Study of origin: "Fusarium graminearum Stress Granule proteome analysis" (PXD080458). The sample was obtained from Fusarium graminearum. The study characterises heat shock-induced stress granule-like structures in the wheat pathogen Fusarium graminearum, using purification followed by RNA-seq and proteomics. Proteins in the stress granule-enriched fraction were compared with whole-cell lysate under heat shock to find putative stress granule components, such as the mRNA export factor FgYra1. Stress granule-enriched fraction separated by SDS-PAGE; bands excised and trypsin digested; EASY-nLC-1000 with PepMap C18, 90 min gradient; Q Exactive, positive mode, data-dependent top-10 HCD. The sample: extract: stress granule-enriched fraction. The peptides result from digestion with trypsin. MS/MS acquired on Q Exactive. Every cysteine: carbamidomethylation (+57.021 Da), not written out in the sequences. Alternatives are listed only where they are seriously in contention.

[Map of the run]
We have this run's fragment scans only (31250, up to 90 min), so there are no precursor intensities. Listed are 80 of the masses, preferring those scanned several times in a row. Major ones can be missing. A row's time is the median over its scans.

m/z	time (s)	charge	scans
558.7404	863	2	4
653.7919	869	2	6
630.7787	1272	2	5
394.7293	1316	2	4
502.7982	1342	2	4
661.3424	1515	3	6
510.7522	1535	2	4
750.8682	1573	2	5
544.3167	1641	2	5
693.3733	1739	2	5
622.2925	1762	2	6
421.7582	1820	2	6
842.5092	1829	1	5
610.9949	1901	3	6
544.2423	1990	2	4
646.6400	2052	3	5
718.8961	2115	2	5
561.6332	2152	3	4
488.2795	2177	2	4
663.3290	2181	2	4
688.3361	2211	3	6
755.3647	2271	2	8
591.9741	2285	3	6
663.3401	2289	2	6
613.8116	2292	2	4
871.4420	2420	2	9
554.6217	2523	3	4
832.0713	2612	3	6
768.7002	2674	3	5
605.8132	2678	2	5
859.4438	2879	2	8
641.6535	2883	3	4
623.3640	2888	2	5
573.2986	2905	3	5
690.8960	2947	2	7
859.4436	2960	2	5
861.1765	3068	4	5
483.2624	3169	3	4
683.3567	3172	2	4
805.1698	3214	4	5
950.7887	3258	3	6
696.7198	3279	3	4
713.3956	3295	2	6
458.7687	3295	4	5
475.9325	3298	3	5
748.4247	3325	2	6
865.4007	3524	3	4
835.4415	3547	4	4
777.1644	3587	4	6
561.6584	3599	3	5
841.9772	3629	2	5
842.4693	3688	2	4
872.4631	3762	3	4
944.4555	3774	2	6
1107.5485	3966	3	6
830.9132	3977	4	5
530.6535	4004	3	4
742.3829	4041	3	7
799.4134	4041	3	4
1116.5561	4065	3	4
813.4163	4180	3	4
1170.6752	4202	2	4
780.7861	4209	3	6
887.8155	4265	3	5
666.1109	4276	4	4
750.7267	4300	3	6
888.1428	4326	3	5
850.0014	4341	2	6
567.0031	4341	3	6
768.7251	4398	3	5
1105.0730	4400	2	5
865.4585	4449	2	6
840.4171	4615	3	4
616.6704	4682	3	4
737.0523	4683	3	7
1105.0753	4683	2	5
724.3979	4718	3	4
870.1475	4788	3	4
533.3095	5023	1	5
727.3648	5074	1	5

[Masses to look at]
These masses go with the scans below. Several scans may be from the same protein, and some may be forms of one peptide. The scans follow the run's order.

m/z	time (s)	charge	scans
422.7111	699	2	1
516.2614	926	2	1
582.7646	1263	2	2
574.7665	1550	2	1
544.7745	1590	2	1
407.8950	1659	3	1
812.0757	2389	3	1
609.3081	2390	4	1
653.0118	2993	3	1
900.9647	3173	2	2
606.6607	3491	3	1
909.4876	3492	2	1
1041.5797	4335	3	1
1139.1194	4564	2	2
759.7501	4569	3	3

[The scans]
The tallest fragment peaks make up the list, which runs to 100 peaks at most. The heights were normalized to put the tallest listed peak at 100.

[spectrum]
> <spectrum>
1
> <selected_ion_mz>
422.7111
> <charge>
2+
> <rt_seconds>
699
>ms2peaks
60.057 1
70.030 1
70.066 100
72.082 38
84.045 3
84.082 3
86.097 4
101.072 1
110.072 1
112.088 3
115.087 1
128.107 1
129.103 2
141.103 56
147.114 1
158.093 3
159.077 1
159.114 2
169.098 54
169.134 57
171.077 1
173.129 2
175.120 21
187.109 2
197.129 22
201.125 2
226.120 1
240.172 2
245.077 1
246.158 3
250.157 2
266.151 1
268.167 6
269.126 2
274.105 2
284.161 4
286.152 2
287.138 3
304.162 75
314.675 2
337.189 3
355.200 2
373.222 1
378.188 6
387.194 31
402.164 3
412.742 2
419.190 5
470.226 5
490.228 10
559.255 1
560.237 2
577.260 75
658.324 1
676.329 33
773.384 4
Assigned peaks:
mz,ion
70.066,imm(P)
72.082,imm(V)
84.045,imm(E-H2O)
112.088,imm(R-NH3)
141.103,a2
158.093,y1-NH3
159.077,int SA
159.114,int VS-CO
169.098,b2
169.134,int PV-CO
175.120,y1
187.109,int VS
197.129,int PV
240.172,a3
245.077,int DE
250.157,b3-H2O
266.151,int PVS-H2O
268.167,b3
274.105,int SAD
284.161,int PVS
286.152,y2-H2O
287.138,y2-NH3
304.162,y2
337.189,b4-H2O
355.200,b4
378.188,y7-H2O^2
387.194,y7^2
402.164,y3-NH3
419.190,y3
470.226,int PVSAD
490.228,y4
559.255,y5-H2O
560.237,y5-NH3
577.260,y5
658.324,y6-H2O
676.329,y6
773.384,y7
Suggested sequence: APVSADER (confidence 99%)
Source protein: MoaB/Mog domain-containing protein (FUG_LOCUS350217, A0A4E9DZT5, Gibberella zeae)

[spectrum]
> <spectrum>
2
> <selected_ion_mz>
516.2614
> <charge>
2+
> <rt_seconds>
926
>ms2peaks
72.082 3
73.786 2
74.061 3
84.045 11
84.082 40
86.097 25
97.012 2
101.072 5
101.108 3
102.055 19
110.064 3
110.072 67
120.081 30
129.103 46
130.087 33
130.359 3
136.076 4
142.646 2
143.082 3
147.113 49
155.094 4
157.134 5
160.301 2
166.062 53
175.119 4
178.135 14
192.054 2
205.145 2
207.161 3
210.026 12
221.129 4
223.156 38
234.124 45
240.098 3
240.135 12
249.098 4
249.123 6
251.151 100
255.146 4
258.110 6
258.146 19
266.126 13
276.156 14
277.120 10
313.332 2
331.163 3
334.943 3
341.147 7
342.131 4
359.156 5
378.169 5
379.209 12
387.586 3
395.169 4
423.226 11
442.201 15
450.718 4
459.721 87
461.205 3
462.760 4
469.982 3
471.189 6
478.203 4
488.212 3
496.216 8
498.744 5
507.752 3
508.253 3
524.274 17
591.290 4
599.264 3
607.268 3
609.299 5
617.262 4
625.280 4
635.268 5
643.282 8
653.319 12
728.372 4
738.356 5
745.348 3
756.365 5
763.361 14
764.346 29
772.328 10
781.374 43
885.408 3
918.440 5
Assigned peaks:
mz,ion
74.061,imm(T)
84.045,imm(E-H2O)
84.082,imm(K-NH3)
86.097,imm(L/I)
101.072,imm(Q)
101.108,imm(K)
102.055,imm(E)
110.072,imm(H)
120.081,imm(F)
129.103,y1-H2O
130.087,y1-NH3
147.113,y1
221.129,int TF-CO
223.156,a2
240.098,int QE-H2O
249.123,int TF
251.151,b2
258.110,int QE
258.146,y2-H2O
266.126,int HQ
276.156,y2
277.120,int FE
341.147,int QET-H2O
359.156,int QET
378.169,int ETF
379.209,b3
395.169,int HQE
423.226,y3
450.718,y7-H2O^2
459.721,y7^2
496.216,int HQET
507.752,p-NH3^2
508.253,b4
524.274,y4
591.290,b5-H2O
609.299,b5
653.319,y5
728.372,a6
738.356,b6-H2O
756.365,b6
763.361,y6-H2O
764.346,y6-NH3
781.374,y6
885.408,b7
918.440,y7
Suggested sequence: LHQETFEK (confidence 99%)
Source protein: MoaB/Mog domain-containing protein (FUG_LOCUS350217, A0A4E9DZT5, Gibberella zeae)

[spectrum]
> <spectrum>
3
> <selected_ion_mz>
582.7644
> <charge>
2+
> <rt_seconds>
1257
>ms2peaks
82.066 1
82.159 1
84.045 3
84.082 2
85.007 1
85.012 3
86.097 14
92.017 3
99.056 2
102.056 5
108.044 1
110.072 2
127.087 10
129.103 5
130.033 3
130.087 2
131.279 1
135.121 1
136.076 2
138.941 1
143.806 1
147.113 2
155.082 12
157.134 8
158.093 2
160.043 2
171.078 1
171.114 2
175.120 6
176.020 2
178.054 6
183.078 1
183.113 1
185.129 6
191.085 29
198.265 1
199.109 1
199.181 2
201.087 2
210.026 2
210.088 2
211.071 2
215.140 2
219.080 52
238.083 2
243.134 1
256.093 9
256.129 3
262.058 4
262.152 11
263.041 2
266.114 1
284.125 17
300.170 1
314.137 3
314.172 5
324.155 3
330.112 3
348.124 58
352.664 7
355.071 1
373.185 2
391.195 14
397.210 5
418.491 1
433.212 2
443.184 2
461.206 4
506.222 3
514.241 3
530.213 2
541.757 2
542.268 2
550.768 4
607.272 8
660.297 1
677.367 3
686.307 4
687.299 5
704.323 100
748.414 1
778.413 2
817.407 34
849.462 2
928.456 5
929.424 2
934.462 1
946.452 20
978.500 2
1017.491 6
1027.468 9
Assigned peaks:
mz,ion
84.045,imm(E-H2O)
86.097,imm(L/I)
102.056,imm(E)
155.082,b2-CH4SO
158.093,y1-NH3
171.114,int PT-CO
175.120,y1
183.078,int AE-H2O
191.085,a2
199.109,int PT
201.087,int AE
215.140,int EL-CO
219.080,b2
243.134,int EL
262.152,y2
284.125,b3-CH4SO
314.137,int PTD
314.172,int AEL
330.112,b3-H2O
348.124,b3
352.664,y6^2
373.185,y3-H2O
391.195,y3
397.210,b4-CH4SO
433.212,a4
461.206,b4
506.222,y4
530.213,int PTDES
550.768,p-CH4SO^2
607.272,y5
686.307,y6-H2O
687.299,y6-NH3
704.323,y6
817.407,y7
929.424,y8-NH3
946.452,y8
1017.491,y9
Suggested sequence: M[Oxidation]AELPTDESR (confidence 99%)
Source protein: MoaB/Mog domain-containing protein (FUG_LOCUS350217, A0A4E9DZT5, Gibberella zeae)

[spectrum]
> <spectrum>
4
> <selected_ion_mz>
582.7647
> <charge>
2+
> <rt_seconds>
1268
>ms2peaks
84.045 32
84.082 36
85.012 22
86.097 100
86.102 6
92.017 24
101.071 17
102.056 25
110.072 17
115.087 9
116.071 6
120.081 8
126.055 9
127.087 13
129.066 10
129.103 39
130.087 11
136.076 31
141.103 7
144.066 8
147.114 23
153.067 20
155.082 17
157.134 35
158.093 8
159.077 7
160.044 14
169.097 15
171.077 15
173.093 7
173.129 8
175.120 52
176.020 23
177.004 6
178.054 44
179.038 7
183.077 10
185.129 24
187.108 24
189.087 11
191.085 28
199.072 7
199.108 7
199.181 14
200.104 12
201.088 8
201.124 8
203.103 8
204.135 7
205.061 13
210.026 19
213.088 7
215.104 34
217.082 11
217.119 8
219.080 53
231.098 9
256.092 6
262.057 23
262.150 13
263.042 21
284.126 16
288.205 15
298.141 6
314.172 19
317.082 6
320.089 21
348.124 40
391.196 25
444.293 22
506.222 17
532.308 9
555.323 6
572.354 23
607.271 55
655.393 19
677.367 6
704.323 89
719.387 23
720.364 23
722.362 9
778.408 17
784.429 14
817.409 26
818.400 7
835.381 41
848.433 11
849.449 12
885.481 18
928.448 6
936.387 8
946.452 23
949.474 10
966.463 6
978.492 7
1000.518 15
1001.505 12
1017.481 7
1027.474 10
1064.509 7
The same precursor as scan 3 and at about the same time. Shared peaks include that scan's y2, y3, y4, y5, y6, y7, y8 and y9.
Assigned peaks:
mz,ion
84.045,imm(E-H2O)
86.097,imm(L/I)
102.056,imm(E)
155.082,b2-CH4SO
158.093,y1-NH3
175.120,y1
191.085,a2
219.080,b2
262.150,y2
284.126,b3-CH4SO
314.172,int AEL
348.124,b3
391.196,y3
506.222,y4
607.271,y5
704.323,y6
817.409,y7
928.448,y8-H2O
946.452,y8
1017.481,y9
Suggested sequence: M[Oxidation]AELPTDESR (confidence 99%)
Source protein: MoaB/Mog domain-containing protein (FUG_LOCUS350217, A0A4E9DZT5, Gibberella zeae)

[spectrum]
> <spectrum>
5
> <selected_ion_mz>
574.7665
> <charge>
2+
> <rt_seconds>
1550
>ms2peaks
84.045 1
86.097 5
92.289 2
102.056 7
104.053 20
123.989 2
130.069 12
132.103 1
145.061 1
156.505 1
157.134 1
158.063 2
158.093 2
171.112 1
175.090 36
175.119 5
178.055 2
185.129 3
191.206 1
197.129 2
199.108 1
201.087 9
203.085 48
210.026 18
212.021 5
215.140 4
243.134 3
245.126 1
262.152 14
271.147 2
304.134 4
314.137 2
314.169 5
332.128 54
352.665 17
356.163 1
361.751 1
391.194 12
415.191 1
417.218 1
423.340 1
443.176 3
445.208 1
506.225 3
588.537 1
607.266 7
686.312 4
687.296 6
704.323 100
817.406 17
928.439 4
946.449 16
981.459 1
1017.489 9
Against scan 3, the neutral mass is about 16.00 Da lighter. The peaks in common include scan 3's y3, y4, y5, y6, y6^2, y7, y8 and y9. Shifted by that mass: that scan's b2 to 203.085, b3 to 332.128, b4 to 445.208.
Assigned peaks:
mz,ion
84.045,imm(E-H2O)
86.097,imm(L/I)
102.056,imm(E)
104.053,imm(M)
158.093,y1-NH3
171.112,int PT-CO
175.090,a2
175.119,y1
199.108,int PT
201.087,int AE
203.085,b2
215.140,int EL-CO
243.134,int EL
245.126,y2-NH3
262.152,y2
314.137,int PTD
314.169,int AEL
332.128,b3
352.665,y6^2
391.194,y3
417.218,a4
443.176,int PTDE
445.208,b4
506.225,y4
607.266,y5
686.312,y6-H2O
687.296,y6-NH3
704.323,y6
817.406,y7
928.439,y8-H2O
946.449,y8
1017.489,y9
Suggested sequence: MAELPTDESR (confidence 99%)
Source protein: MoaB/Mog domain-containing protein (FUG_LOCUS350217, A0A4E9DZT5, Gibberella zeae)

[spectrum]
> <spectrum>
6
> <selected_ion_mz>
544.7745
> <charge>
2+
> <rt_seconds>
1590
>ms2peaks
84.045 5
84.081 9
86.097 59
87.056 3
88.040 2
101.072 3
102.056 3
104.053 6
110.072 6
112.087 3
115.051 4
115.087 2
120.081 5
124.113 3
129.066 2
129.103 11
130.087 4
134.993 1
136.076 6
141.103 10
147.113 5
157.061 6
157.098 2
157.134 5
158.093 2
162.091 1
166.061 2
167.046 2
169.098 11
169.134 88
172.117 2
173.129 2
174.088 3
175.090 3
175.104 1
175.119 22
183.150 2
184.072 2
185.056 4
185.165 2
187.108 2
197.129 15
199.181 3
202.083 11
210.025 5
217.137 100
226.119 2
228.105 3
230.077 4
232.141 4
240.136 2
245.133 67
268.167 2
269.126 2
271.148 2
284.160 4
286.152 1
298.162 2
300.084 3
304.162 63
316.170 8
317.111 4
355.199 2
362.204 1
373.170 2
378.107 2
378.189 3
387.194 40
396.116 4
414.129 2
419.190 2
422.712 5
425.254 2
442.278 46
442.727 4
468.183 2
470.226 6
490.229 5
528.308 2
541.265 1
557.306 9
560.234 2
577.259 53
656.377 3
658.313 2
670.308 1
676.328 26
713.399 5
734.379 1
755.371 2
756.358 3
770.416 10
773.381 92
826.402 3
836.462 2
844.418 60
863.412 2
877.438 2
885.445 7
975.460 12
Relative to scan 1, this peptide measures about 244.13 Da heavier. Recurring here: that scan's y1, y2, y3, y4, y5, y6, y7 and y7^2.
Assigned peaks:
mz,ion
84.045,imm(E-H2O)
86.097,imm(L/I)
88.040,imm(D)
102.056,imm(E)
104.053,imm(M)
112.087,imm(R-NH3)
141.103,int AP-CO
158.093,y1-NH3
169.098,int AP
169.134,int PV-CO
175.119,y1
187.108,int VS
197.129,int PV
217.137,a2
245.133,b2
268.167,int APV
284.160,int PVS
286.152,y2-H2O
298.162,b3-H2O
304.162,y2
316.170,b3
355.199,int APVS
373.170,int VSAD
378.189,y7-H2O^2
387.194,y7^2
419.190,y3
422.712,y8^2
470.226,int PVSAD
490.229,y4
560.234,y5-NH3
577.259,y5
658.313,y6-H2O
676.328,y6
755.371,y7-H2O
756.358,y7-NH3
773.381,y7
826.402,y8-H2O
844.418,y8
975.460,y9
Suggested sequence: IMAPVSADER (confidence 99%)
Source protein: MoaB/Mog domain-containing protein (FUG_LOCUS350217, A0A4E9DZT5, Gibberella zeae)

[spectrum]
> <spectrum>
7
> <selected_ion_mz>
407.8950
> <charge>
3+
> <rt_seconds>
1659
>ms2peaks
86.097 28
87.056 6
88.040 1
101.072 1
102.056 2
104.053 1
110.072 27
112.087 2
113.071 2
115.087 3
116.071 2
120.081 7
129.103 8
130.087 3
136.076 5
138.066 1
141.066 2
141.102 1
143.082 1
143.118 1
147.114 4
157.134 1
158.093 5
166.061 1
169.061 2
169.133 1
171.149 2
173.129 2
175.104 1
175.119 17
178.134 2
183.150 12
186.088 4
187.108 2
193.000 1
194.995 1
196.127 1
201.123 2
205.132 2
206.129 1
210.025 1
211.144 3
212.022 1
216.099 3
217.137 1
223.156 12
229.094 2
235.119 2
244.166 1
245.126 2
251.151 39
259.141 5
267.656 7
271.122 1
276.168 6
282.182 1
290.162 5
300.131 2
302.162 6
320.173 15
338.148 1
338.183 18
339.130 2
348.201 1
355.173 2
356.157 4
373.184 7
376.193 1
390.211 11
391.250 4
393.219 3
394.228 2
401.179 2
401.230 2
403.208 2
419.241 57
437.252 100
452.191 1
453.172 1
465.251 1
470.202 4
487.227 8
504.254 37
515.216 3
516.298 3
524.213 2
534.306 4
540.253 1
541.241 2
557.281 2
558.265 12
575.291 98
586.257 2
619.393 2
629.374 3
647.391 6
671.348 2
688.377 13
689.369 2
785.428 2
Assigned peaks:
mz,ion
86.097,imm(L/I)
87.056,imm(N)
110.072,imm(H)
112.087,imm(R-NH3)
158.093,y1-NH3
173.129,int LS-CO
175.119,y1
183.150,int PI-CO
186.088,int AN
187.108,int SV
201.123,int LS
211.144,int PI
216.099,int NT
223.156,a2
229.094,int NN
251.151,b2
259.141,y2-NH3
267.656,b5^2
276.168,y2
282.182,int PIA
300.131,int ANN
320.173,b3-H2O
338.183,b3
373.184,y3-NH3
390.211,y3
393.219,y7^2
401.179,int ANNT
419.241,b4-H2O
437.252,b4
465.251,b9-NH3^2
487.227,y4-NH3
504.254,y4
516.298,b5-H2O
534.306,b5
557.281,y5-H2O
558.265,y5-NH3
575.291,y5
619.393,a6
629.374,b6-H2O
647.391,b6
671.348,y6-NH3
688.377,y6
785.428,y7
Suggested sequence: HLSVPIANNTR (confidence 99%)
Source protein: MoaB/Mog domain-containing protein (FUG_LOCUS350217, A0A4E9DZT5, Gibberella zeae)

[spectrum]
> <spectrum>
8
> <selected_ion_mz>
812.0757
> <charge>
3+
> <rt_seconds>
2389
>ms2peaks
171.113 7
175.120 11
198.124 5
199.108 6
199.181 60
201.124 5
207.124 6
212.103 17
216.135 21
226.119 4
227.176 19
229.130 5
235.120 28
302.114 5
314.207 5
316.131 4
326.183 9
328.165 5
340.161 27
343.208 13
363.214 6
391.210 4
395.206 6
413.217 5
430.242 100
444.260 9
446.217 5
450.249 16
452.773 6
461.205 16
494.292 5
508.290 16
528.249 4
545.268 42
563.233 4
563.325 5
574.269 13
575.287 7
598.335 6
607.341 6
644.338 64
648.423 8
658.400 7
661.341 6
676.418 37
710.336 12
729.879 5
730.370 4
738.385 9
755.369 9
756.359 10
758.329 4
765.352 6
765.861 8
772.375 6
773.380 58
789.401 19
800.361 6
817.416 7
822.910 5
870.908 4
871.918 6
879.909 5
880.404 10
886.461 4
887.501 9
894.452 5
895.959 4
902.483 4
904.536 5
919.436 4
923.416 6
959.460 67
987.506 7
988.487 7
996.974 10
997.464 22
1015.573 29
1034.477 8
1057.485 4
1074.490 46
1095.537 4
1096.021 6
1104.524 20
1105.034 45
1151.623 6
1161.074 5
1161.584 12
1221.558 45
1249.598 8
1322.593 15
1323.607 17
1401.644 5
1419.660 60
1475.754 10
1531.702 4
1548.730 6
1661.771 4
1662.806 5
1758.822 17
Assigned peaks:
mz,ion
171.113,int PT-CO
175.120,y1
198.124,int QP-CO
199.108,int PT
199.181,a2
201.124,int LS
207.124,int PH-CO
212.103,int PN
216.135,int SK
226.119,int QP
227.176,b2
229.130,y2-NH3
235.120,int PH
302.114,int DW
314.207,b3
316.131,int WE
326.183,y3-NH3
340.161,int PNQ
343.208,y3
363.214,int KPH
413.217,y4-NH3
430.242,y4
444.260,b8^2
446.217,int PHPN
450.249,int SKPH
461.205,int PTFD
508.290,b9^2
528.249,y5-NH3
545.268,y5
598.335,b11-H2O^2
607.341,b11^2
644.338,y6
648.423,a6
658.400,b6-H2O
676.418,b6
710.336,y12^2
729.879,b13-NH3^2
738.385,b13^2
755.369,y7-H2O
756.359,y7-NH3
765.352,y13-H2O^2
773.380,y7
822.910,b14-NH3^2
870.908,y15-H2O^2
879.909,y15^2
880.404,y15^2+i
887.501,b8
895.959,b15^2
959.460,y8
996.974,y17^2
1015.573,b9
1074.490,y9
1095.537,y19-H2O^2
1096.021,y19-NH3^2
1104.524,y19^2
1105.034,y19^2+i
1161.074,y20^2
1161.584,y20^2+i
1221.558,y10
1322.593,y11
1323.607,y11+i
1401.644,y12-H2O
1419.660,y12
1475.754,b13
1661.771,y14
1758.822,y15
Suggested sequence: LLSKPHPNQPTFDWEVDSPAR (confidence 99%)
Source protein: MoaB/Mog domain-containing protein (FUG_LOCUS350217, A0A4E9DZT5, Gibberella zeae)

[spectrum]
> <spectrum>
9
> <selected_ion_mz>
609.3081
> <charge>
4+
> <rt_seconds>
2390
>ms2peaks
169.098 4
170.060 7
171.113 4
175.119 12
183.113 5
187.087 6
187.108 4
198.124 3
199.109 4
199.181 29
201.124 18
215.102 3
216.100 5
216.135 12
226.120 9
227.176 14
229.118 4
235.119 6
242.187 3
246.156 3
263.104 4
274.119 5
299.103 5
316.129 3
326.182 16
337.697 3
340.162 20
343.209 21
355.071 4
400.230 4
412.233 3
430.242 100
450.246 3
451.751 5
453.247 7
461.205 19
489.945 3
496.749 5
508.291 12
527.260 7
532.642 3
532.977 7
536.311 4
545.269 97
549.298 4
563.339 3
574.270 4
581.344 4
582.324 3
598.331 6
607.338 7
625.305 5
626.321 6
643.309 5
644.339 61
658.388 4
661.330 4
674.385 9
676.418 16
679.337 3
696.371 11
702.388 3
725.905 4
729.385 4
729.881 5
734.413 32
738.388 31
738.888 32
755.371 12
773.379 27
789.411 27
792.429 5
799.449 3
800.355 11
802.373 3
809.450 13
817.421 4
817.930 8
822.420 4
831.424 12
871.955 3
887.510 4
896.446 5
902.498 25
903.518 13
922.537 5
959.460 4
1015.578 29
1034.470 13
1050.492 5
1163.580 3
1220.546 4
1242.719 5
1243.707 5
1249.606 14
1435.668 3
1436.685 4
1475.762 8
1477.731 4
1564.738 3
Same neutral mass as scan 8, at another charge and at about the same time. The peaks in common include that scan's b13^2, y1, y3, y4, y5, y6, y7 and y8.
Assigned peaks:
mz,ion
169.098,int PA
171.113,int PT-CO
175.119,y1
183.113,int LS-H2O
187.108,int VD-CO
198.124,int QP-CO
199.109,int PT
199.181,a2
201.124,int LS
215.102,int VD
216.135,int SK
226.120,int QP
227.176,b2
229.118,int EV
235.119,int PH
246.156,y2
263.104,int FD
316.129,int WE
326.182,y3-NH3
340.162,int PNQ
343.209,y3
412.233,y4-H2O
430.242,y4
450.246,int SKPH
461.205,int PTFD
508.291,b9^2
527.260,y5-H2O
545.269,y5
598.331,b11-H2O^2
607.338,b11^2
626.321,y6-H2O
644.339,y6
676.418,b6
729.385,b13-H2O^2
729.881,b13-NH3^2
738.388,b13^2
738.888,b13^2+i
755.371,y7-H2O
773.379,y7
822.420,b14-H2O^2
831.424,b14^2
887.510,b8
959.460,y8
1015.578,b9
1475.762,b13
Suggested sequence: LLSKPHPNQPTFDWEVDSPAR (confidence 99%)
Source protein: MoaB/Mog domain-containing protein (FUG_LOCUS350217, A0A4E9DZT5, Gibberella zeae)

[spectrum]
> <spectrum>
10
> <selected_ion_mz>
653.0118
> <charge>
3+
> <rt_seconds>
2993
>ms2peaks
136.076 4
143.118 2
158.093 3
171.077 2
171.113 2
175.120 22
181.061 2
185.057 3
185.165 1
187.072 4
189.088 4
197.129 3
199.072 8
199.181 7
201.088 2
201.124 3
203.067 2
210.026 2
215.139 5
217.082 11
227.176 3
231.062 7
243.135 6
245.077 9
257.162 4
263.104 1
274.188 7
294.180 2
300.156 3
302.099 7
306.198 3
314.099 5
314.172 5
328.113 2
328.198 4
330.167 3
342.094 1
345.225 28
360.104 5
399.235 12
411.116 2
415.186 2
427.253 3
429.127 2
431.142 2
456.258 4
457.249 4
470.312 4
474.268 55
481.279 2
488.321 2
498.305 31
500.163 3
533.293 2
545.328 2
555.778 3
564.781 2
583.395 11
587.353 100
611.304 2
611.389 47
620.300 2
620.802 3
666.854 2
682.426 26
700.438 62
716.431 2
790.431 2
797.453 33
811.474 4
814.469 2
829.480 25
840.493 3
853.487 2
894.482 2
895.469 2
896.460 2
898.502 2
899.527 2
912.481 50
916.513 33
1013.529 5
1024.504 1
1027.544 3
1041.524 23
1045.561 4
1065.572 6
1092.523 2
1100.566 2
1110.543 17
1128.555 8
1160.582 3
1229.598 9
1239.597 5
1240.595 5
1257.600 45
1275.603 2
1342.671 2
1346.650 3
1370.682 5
Assigned peaks:
mz,ion
143.118,int AV-CO
158.093,y1-NH3
171.113,int AV
175.120,y1
187.072,int AD
189.088,int ES-CO
199.072,int ES-H2O
199.181,int II-CO
201.088,int EA
203.067,int DD-CO
215.139,int IE-CO
217.082,int ES
227.176,int II
231.062,int DD
243.135,int IE
245.077,int DE
257.162,y2-NH3
274.188,y2
294.180,y5^2
300.156,int IAD
302.099,int ADD
306.198,b5^2
314.172,int IEA
328.198,y3-NH3
330.167,int SEI
342.094,int DDE-H2O
345.225,y3
360.104,int DDE
399.235,b3
415.186,int IADD
431.142,int ADDE
456.258,y4-H2O
470.312,a4
474.268,y4
481.279,b4-NH3
498.305,b4
555.778,b10-H2O^2
564.781,b10^2
583.395,a5
587.353,y5
611.389,b5
620.300,b11-H2O^2
620.802,b11-H2O^2+i
682.426,b6
700.438,y6
797.453,b7
811.474,y7-H2O
829.480,y7
898.502,y8-H2O
912.481,b8
916.513,y8
1013.529,a9
1024.504,b9-NH3
1027.544,y9-H2O
1041.524,b9
1045.561,y9
1100.566,a10
1110.543,b10-H2O
1128.555,b10
1160.582,y10
1229.598,a11
1239.597,b11-H2O
1240.595,b11-H2O+i
1257.600,b11
1275.603,y11
1346.650,y12
1370.682,b12
Suggested sequence: RIEVIADDESEIIEAVR (confidence 99%)
Source protein: MoaB/Mog domain-containing protein (FUG_LOCUS350217, A0A4E9DZT5, Gibberella zeae)

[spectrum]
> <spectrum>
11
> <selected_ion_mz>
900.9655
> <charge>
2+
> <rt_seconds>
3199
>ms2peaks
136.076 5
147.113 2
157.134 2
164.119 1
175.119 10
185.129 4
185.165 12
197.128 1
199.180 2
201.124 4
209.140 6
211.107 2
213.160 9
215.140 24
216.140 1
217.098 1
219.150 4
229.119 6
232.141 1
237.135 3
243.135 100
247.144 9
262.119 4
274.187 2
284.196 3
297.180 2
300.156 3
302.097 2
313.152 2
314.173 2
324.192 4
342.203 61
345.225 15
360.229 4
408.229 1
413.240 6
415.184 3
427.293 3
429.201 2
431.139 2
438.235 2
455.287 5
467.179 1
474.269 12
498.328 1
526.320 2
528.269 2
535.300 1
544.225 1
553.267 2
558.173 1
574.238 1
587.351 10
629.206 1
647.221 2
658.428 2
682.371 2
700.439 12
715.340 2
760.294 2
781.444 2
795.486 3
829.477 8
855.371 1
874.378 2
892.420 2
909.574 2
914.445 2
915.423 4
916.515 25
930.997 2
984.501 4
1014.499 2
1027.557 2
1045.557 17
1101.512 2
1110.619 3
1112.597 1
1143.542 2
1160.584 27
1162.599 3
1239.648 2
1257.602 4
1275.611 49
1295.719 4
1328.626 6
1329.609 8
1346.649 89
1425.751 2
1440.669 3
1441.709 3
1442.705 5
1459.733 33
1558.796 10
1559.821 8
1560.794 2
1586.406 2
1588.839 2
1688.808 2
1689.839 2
Relative to scan 10, this peptide measures about 156.10 Da lighter. The peaks in common include that scan's y5, y6, y7, y8, y9, y10, y11 and y12. Moved by the same mass: that scan's b3 to 243.135 (b2 here), b4 to 342.203 (b3 here), b5 to 455.287 (b4 here), b6 to 526.320 (b5 here), b11 to 1101.512 (b10 here).
Assigned peaks:
mz,ion
157.134,int IA-CO
175.119,y1
185.129,int IA
185.165,int VI-CO
201.124,int EV-CO
211.107,int EV-H2O
213.160,int VI
215.140,a2
229.119,int EV
243.135,b2
274.187,y2
284.196,int VIA
300.156,int IAD
302.097,int ADD
314.173,int IEA
324.192,b3-H2O
342.203,b3
345.225,y3
413.240,int EVIA
415.184,int IADD
427.293,a4
431.139,int ADDE
455.287,b4
474.269,y4
498.328,a5
526.320,b5
587.351,y5
700.439,y6
829.477,y7
916.515,y8
1027.557,y9-H2O
1045.557,y9
1101.512,b10
1143.542,y10-NH3
1160.584,y10
1257.602,y11-H2O
1275.611,y11
1328.626,y12-H2O
1329.609,y12-NH3
1346.649,y12
1441.709,y13-H2O
1442.705,y13-NH3
1459.733,y13
1558.796,y14
Suggested sequence: IEVIADDESEIIEAVR (confidence 99%)
Source protein: MoaB/Mog domain-containing protein (FUG_LOCUS350217, A0A4E9DZT5, Gibberella zeae)

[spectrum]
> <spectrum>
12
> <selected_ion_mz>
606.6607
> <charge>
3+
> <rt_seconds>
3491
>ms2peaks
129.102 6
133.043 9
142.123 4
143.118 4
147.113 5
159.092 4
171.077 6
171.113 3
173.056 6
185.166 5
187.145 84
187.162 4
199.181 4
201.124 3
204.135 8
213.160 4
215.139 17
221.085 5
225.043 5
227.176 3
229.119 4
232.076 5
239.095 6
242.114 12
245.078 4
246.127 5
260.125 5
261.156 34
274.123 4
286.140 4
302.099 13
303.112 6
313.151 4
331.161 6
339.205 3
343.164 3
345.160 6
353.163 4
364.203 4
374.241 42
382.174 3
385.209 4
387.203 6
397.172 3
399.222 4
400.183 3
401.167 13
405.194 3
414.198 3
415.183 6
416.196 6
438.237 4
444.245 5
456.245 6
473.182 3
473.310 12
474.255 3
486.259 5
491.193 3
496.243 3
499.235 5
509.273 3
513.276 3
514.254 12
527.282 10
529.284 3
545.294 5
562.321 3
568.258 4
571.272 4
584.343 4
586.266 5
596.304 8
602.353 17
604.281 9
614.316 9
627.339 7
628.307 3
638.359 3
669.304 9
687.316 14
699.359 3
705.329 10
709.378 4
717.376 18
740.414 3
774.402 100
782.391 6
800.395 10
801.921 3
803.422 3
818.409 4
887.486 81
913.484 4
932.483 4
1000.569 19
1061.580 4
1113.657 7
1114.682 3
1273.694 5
Assigned peaks:
mz,ion
129.102,y1-H2O
133.043,imm(C(cam))
143.118,int IG-CO
147.113,y1
171.113,int IG
173.056,int GD
185.166,int VL-CO
187.145,a2
199.181,int LI-CO
201.124,int IS
204.135,y2
213.160,int VL
215.139,b2
227.176,int LI
229.119,int EV
232.076,int AC
242.114,int STA-H2O
245.078,int DE
246.127,int CL-CO
260.125,int STA
261.156,y3
274.123,int CL
286.140,int IGD
302.099,int GDE
303.112,int AAC
331.161,int STAA
345.160,int ACL
374.241,y4
385.209,b4-H2O
399.222,int IIGD
401.167,int GDEV
415.183,int IGDE
416.196,int AACL
444.245,y9^2
456.245,b5-H2O
473.310,y5
474.255,b5
527.282,b6-H2O
545.294,b6
584.343,y6-H2O
602.353,y6
687.316,b7-H2O
705.329,b7
717.376,y7
774.402,y8
800.395,b8-H2O
818.409,b8
887.486,y9
913.484,b9-H2O
1000.569,y10
1113.657,y11
1273.694,y12
Suggested sequence: TISTAACLIIGDEVLGGK (confidence 99%)
Source protein: MoaB/Mog domain-containing protein (FUG_LOCUS350217, A0A4E9DZT5, Gibberella zeae)

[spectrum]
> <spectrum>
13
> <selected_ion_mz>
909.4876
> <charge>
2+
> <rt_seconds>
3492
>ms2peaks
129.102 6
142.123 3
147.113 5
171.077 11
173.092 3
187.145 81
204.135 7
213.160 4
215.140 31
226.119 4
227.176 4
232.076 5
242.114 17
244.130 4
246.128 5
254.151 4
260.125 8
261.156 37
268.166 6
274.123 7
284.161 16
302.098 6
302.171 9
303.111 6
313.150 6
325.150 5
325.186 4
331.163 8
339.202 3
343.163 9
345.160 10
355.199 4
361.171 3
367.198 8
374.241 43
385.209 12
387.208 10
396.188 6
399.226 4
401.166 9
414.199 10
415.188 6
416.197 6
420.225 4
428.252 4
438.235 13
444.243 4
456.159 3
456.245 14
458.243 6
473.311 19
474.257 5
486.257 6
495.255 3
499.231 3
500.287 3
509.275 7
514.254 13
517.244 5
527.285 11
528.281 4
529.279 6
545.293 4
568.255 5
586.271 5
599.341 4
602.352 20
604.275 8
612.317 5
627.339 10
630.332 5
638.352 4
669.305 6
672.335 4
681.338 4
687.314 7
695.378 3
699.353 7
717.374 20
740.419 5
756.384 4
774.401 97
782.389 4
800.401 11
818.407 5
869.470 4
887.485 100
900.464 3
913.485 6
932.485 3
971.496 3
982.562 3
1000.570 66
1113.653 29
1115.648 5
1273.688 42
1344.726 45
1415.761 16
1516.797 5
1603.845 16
The same neutral mass as scan 12, at another charge and at about the same time. Recurring here: scan 12's y6, y7, y8, y9, y9^2, y10, y11 and y12.
Assigned peaks:
mz,ion
129.102,y1-H2O
147.113,y1
173.092,int TA
187.145,a2
204.135,y2
213.160,int VL
215.140,b2
227.176,int LI
232.076,int AC
242.114,int STA-H2O
244.130,y3-NH3
246.128,int CL-CO
260.125,int STA
261.156,y3
274.123,int CL
284.161,b3-H2O
302.098,int GDE
302.171,b3
303.111,int AAC
331.163,int STAA
345.160,int ACL
374.241,y4
385.209,b4-H2O
387.208,int CLI
399.226,int IIGD
401.166,int GDEV
416.197,int AACL
444.243,y9^2
456.245,b5-H2O
458.243,int ACLI
473.311,y5
474.257,b5
527.285,b6-H2O
545.293,b6
602.352,y6
687.314,b7-H2O
717.374,y7
756.384,y8-H2O
774.401,y8
800.401,b8-H2O
818.407,b8
869.470,y9-H2O
887.485,y9
913.485,b9-H2O
982.562,y10-H2O
1000.570,y10
1113.653,y11
1273.688,y12
1344.726,y13
1415.761,y14
1516.797,y15
1603.845,y16
Suggested sequence: TISTAACLIIGDEVLGGK (confidence 99%)
Source protein: MoaB/Mog domain-containing protein (FUG_LOCUS350217, A0A4E9DZT5, Gibberella zeae)

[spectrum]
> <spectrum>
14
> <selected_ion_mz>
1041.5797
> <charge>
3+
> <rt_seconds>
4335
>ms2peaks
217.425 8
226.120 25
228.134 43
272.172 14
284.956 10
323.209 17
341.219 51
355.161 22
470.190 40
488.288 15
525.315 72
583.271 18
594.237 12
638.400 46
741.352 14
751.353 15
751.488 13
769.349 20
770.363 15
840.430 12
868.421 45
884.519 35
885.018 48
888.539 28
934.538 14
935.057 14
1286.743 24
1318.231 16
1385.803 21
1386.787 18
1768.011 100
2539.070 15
Assigned peaks:
mz,ion
226.120,int PQ
228.134,b2
272.172,y2
323.209,b3-H2O
341.219,b3
355.161,int PQE
470.190,int PQED
488.288,b4
525.315,y5
583.271,int PQEDL
638.400,y6
751.488,y7
769.349,int PQEDLW
884.519,y17^2
885.018,y17^2+i
888.539,y8
1286.743,y12
1318.231,y24^2
1385.803,y13
1768.011,y17
Suggested sequence: QVLFPQEDLWVPVSVVNGNIHILPGVPR (confidence 90%)
Source protein: MoaB/Mog domain-containing protein (FUG_LOCUS350217, A0A4E9DZT5, Gibberella zeae)

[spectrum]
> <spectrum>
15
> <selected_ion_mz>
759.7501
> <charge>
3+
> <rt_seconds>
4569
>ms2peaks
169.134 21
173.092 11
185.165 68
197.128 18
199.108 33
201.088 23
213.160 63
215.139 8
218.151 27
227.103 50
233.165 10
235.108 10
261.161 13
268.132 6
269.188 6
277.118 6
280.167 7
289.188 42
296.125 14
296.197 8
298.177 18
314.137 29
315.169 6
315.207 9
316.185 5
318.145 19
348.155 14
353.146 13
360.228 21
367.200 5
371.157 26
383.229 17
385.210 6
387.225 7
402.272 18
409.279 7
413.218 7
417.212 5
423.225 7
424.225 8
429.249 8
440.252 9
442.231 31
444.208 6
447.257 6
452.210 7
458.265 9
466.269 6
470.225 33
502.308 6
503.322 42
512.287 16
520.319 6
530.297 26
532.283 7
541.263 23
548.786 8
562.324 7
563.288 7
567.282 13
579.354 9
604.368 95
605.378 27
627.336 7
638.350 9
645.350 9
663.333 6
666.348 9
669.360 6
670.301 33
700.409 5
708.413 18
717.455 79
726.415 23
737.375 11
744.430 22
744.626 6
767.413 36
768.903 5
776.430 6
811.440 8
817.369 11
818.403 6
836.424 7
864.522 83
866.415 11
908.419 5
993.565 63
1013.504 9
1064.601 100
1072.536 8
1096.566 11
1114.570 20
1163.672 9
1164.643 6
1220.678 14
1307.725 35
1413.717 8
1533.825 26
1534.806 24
Assigned peaks:
mz,ion
169.134,int PV-CO
173.092,int AE-CO
185.165,a2
197.128,int PV
199.108,int TP
201.088,int AE
213.160,b2
215.139,int LT
218.151,y2
227.103,int PE
233.165,int LF-CO
235.108,int FS
261.161,int LF
277.118,int EF
280.167,int TPV-H2O
289.188,y3
296.125,int PES-H2O
298.177,int TPV
314.137,int PES
315.169,int SGVA
316.185,int LTT
348.155,int AEF
360.228,b3
371.157,int PESG
385.210,int STPV
387.225,int TTLA
402.272,y4
423.225,int PVPE
429.249,b4-H2O
447.257,b4
470.225,int PESGV
503.322,y5
530.297,b5-H2O
541.263,int PESGVA
567.282,int PVPESG
604.368,y6
717.455,y7
726.415,b7-H2O
744.430,b7
767.413,y15^2
864.522,y8
993.565,y9
1064.601,y10
1096.566,b11-H2O
1163.672,y11
1307.725,y13
1413.717,b14
1533.825,y15
Suggested sequence: VLFSTPVPESGVAEFLTTLAAK (confidence 99%)
Source protein: MoaB/Mog domain-containing protein (FUG_LOCUS350217, A0A4E9DZT5, Gibberella zeae)

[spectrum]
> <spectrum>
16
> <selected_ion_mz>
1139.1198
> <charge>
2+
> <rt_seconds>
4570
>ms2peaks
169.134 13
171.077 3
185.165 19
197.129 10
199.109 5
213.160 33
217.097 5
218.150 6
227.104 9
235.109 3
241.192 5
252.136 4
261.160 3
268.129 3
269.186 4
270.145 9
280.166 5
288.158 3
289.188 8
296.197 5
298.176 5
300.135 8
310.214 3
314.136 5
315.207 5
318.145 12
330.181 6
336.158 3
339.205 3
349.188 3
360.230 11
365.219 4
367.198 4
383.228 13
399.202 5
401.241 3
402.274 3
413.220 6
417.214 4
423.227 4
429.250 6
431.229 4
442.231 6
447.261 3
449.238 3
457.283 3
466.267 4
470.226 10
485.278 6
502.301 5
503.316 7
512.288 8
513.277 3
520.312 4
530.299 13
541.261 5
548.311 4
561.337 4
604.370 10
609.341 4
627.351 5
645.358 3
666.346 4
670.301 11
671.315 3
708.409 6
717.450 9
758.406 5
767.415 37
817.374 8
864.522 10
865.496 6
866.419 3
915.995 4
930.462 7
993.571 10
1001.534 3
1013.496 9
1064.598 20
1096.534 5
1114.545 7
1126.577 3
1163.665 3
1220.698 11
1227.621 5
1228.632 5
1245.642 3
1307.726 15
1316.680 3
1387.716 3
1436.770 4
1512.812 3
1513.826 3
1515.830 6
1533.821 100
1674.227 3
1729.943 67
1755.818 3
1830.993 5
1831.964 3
Same neutral mass as scan 15, in a different charge state and at about the same time. The peaks in common include that scan's y7, y8, y9, y10, y11, y13, y15 and y15^2.
Assigned peaks:
mz,ion
169.134,int PV-CO
185.165,a2
197.129,int PV
199.109,int TP
213.160,b2
217.097,int FS-H2O
218.150,y2
227.104,int PE
235.109,int FS
261.160,int LF
280.166,int TPV-H2O
289.188,y3
298.176,int TPV
314.136,int PES
318.145,int FST-H2O
336.158,int FST
360.230,b3
402.274,y4
423.227,int PVPE
429.250,b4-H2O
447.261,b4
449.238,int LFST
470.226,int PESGV
503.316,y5
520.312,a5
530.299,b5-H2O
541.261,int PESGVA
548.311,b5
604.370,y6
627.351,b6-H2O
645.358,b6
717.450,y7
758.406,y15-H2O^2
767.415,y15^2
864.522,y8
915.995,y18^2
993.571,y9
1064.598,y10
1163.665,y11
1220.698,y12
1307.726,y13
1436.770,y14
1515.830,y15-H2O
1533.821,y15
1729.943,y17
1830.993,y18
Suggested sequence: VLFSTPVPESGVAEFLTTLAAK (confidence 99%)
Source protein: MoaB/Mog domain-containing protein (FUG_LOCUS350217, A0A4E9DZT5, Gibberella zeae)

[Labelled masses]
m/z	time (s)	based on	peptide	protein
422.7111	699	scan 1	APVSADER	MoaB/Mog domain-containing protein (A0A4E9DZT5)
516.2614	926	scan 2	LHQETFEK	MoaB/Mog domain-containing protein (A0A4E9DZT5)
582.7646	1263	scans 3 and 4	M[Oxidation]AELPTDESR	MoaB/Mog domain-containing protein (A0A4E9DZT5)
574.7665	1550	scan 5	MAELPTDESR	MoaB/Mog domain-containing protein (A0A4E9DZT5)
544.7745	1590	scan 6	IMAPVSADER	MoaB/Mog domain-containing protein (A0A4E9DZT5)
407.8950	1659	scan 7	HLSVPIANNTR	MoaB/Mog domain-containing protein (A0A4E9DZT5)
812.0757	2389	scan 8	LLSKPHPNQPTFDWEVDSPAR	MoaB/Mog domain-containing protein (A0A4E9DZT5)
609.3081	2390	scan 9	LLSKPHPNQPTFDWEVDSPAR	MoaB/Mog domain-containing protein (A0A4E9DZT5)
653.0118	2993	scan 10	RIEVIADDESEIIEAVR	MoaB/Mog domain-containing protein (A0A4E9DZT5)
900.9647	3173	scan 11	IEVIADDESEIIEAVR	MoaB/Mog domain-containing protein (A0A4E9DZT5)
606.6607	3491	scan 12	TISTAACLIIGDEVLGGK	MoaB/Mog domain-containing protein (A0A4E9DZT5)
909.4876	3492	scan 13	TISTAACLIIGDEVLGGK	MoaB/Mog domain-containing protein (A0A4E9DZT5)
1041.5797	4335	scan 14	QVLFPQEDLWVPVSVVNGNIHILPGVPR	MoaB/Mog domain-containing protein (A0A4E9DZT5)
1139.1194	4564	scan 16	VLFSTPVPESGVAEFLTTLAAK	MoaB/Mog domain-containing protein (A0A4E9DZT5)
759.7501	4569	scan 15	VLFSTPVPESGVAEFLTTLAAK	MoaB/Mog domain-containing protein (A0A4E9DZT5)

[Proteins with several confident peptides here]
- Scans 1, 2, 3, 4, 5, 6, 7, 8, 9, 10, 11, 12, 13, 14, 15 and 16: 11 peptides of MoaB/Mog domain-containing protein (FUG_LOCUS350217, A0A4E9DZT5, Gibberella zeae). These scans cover residues 11-21, 28-37, 41-58, 77-93, 139-146, 149-169, 175-184, 189-216 and 244-265 of its 345 residues.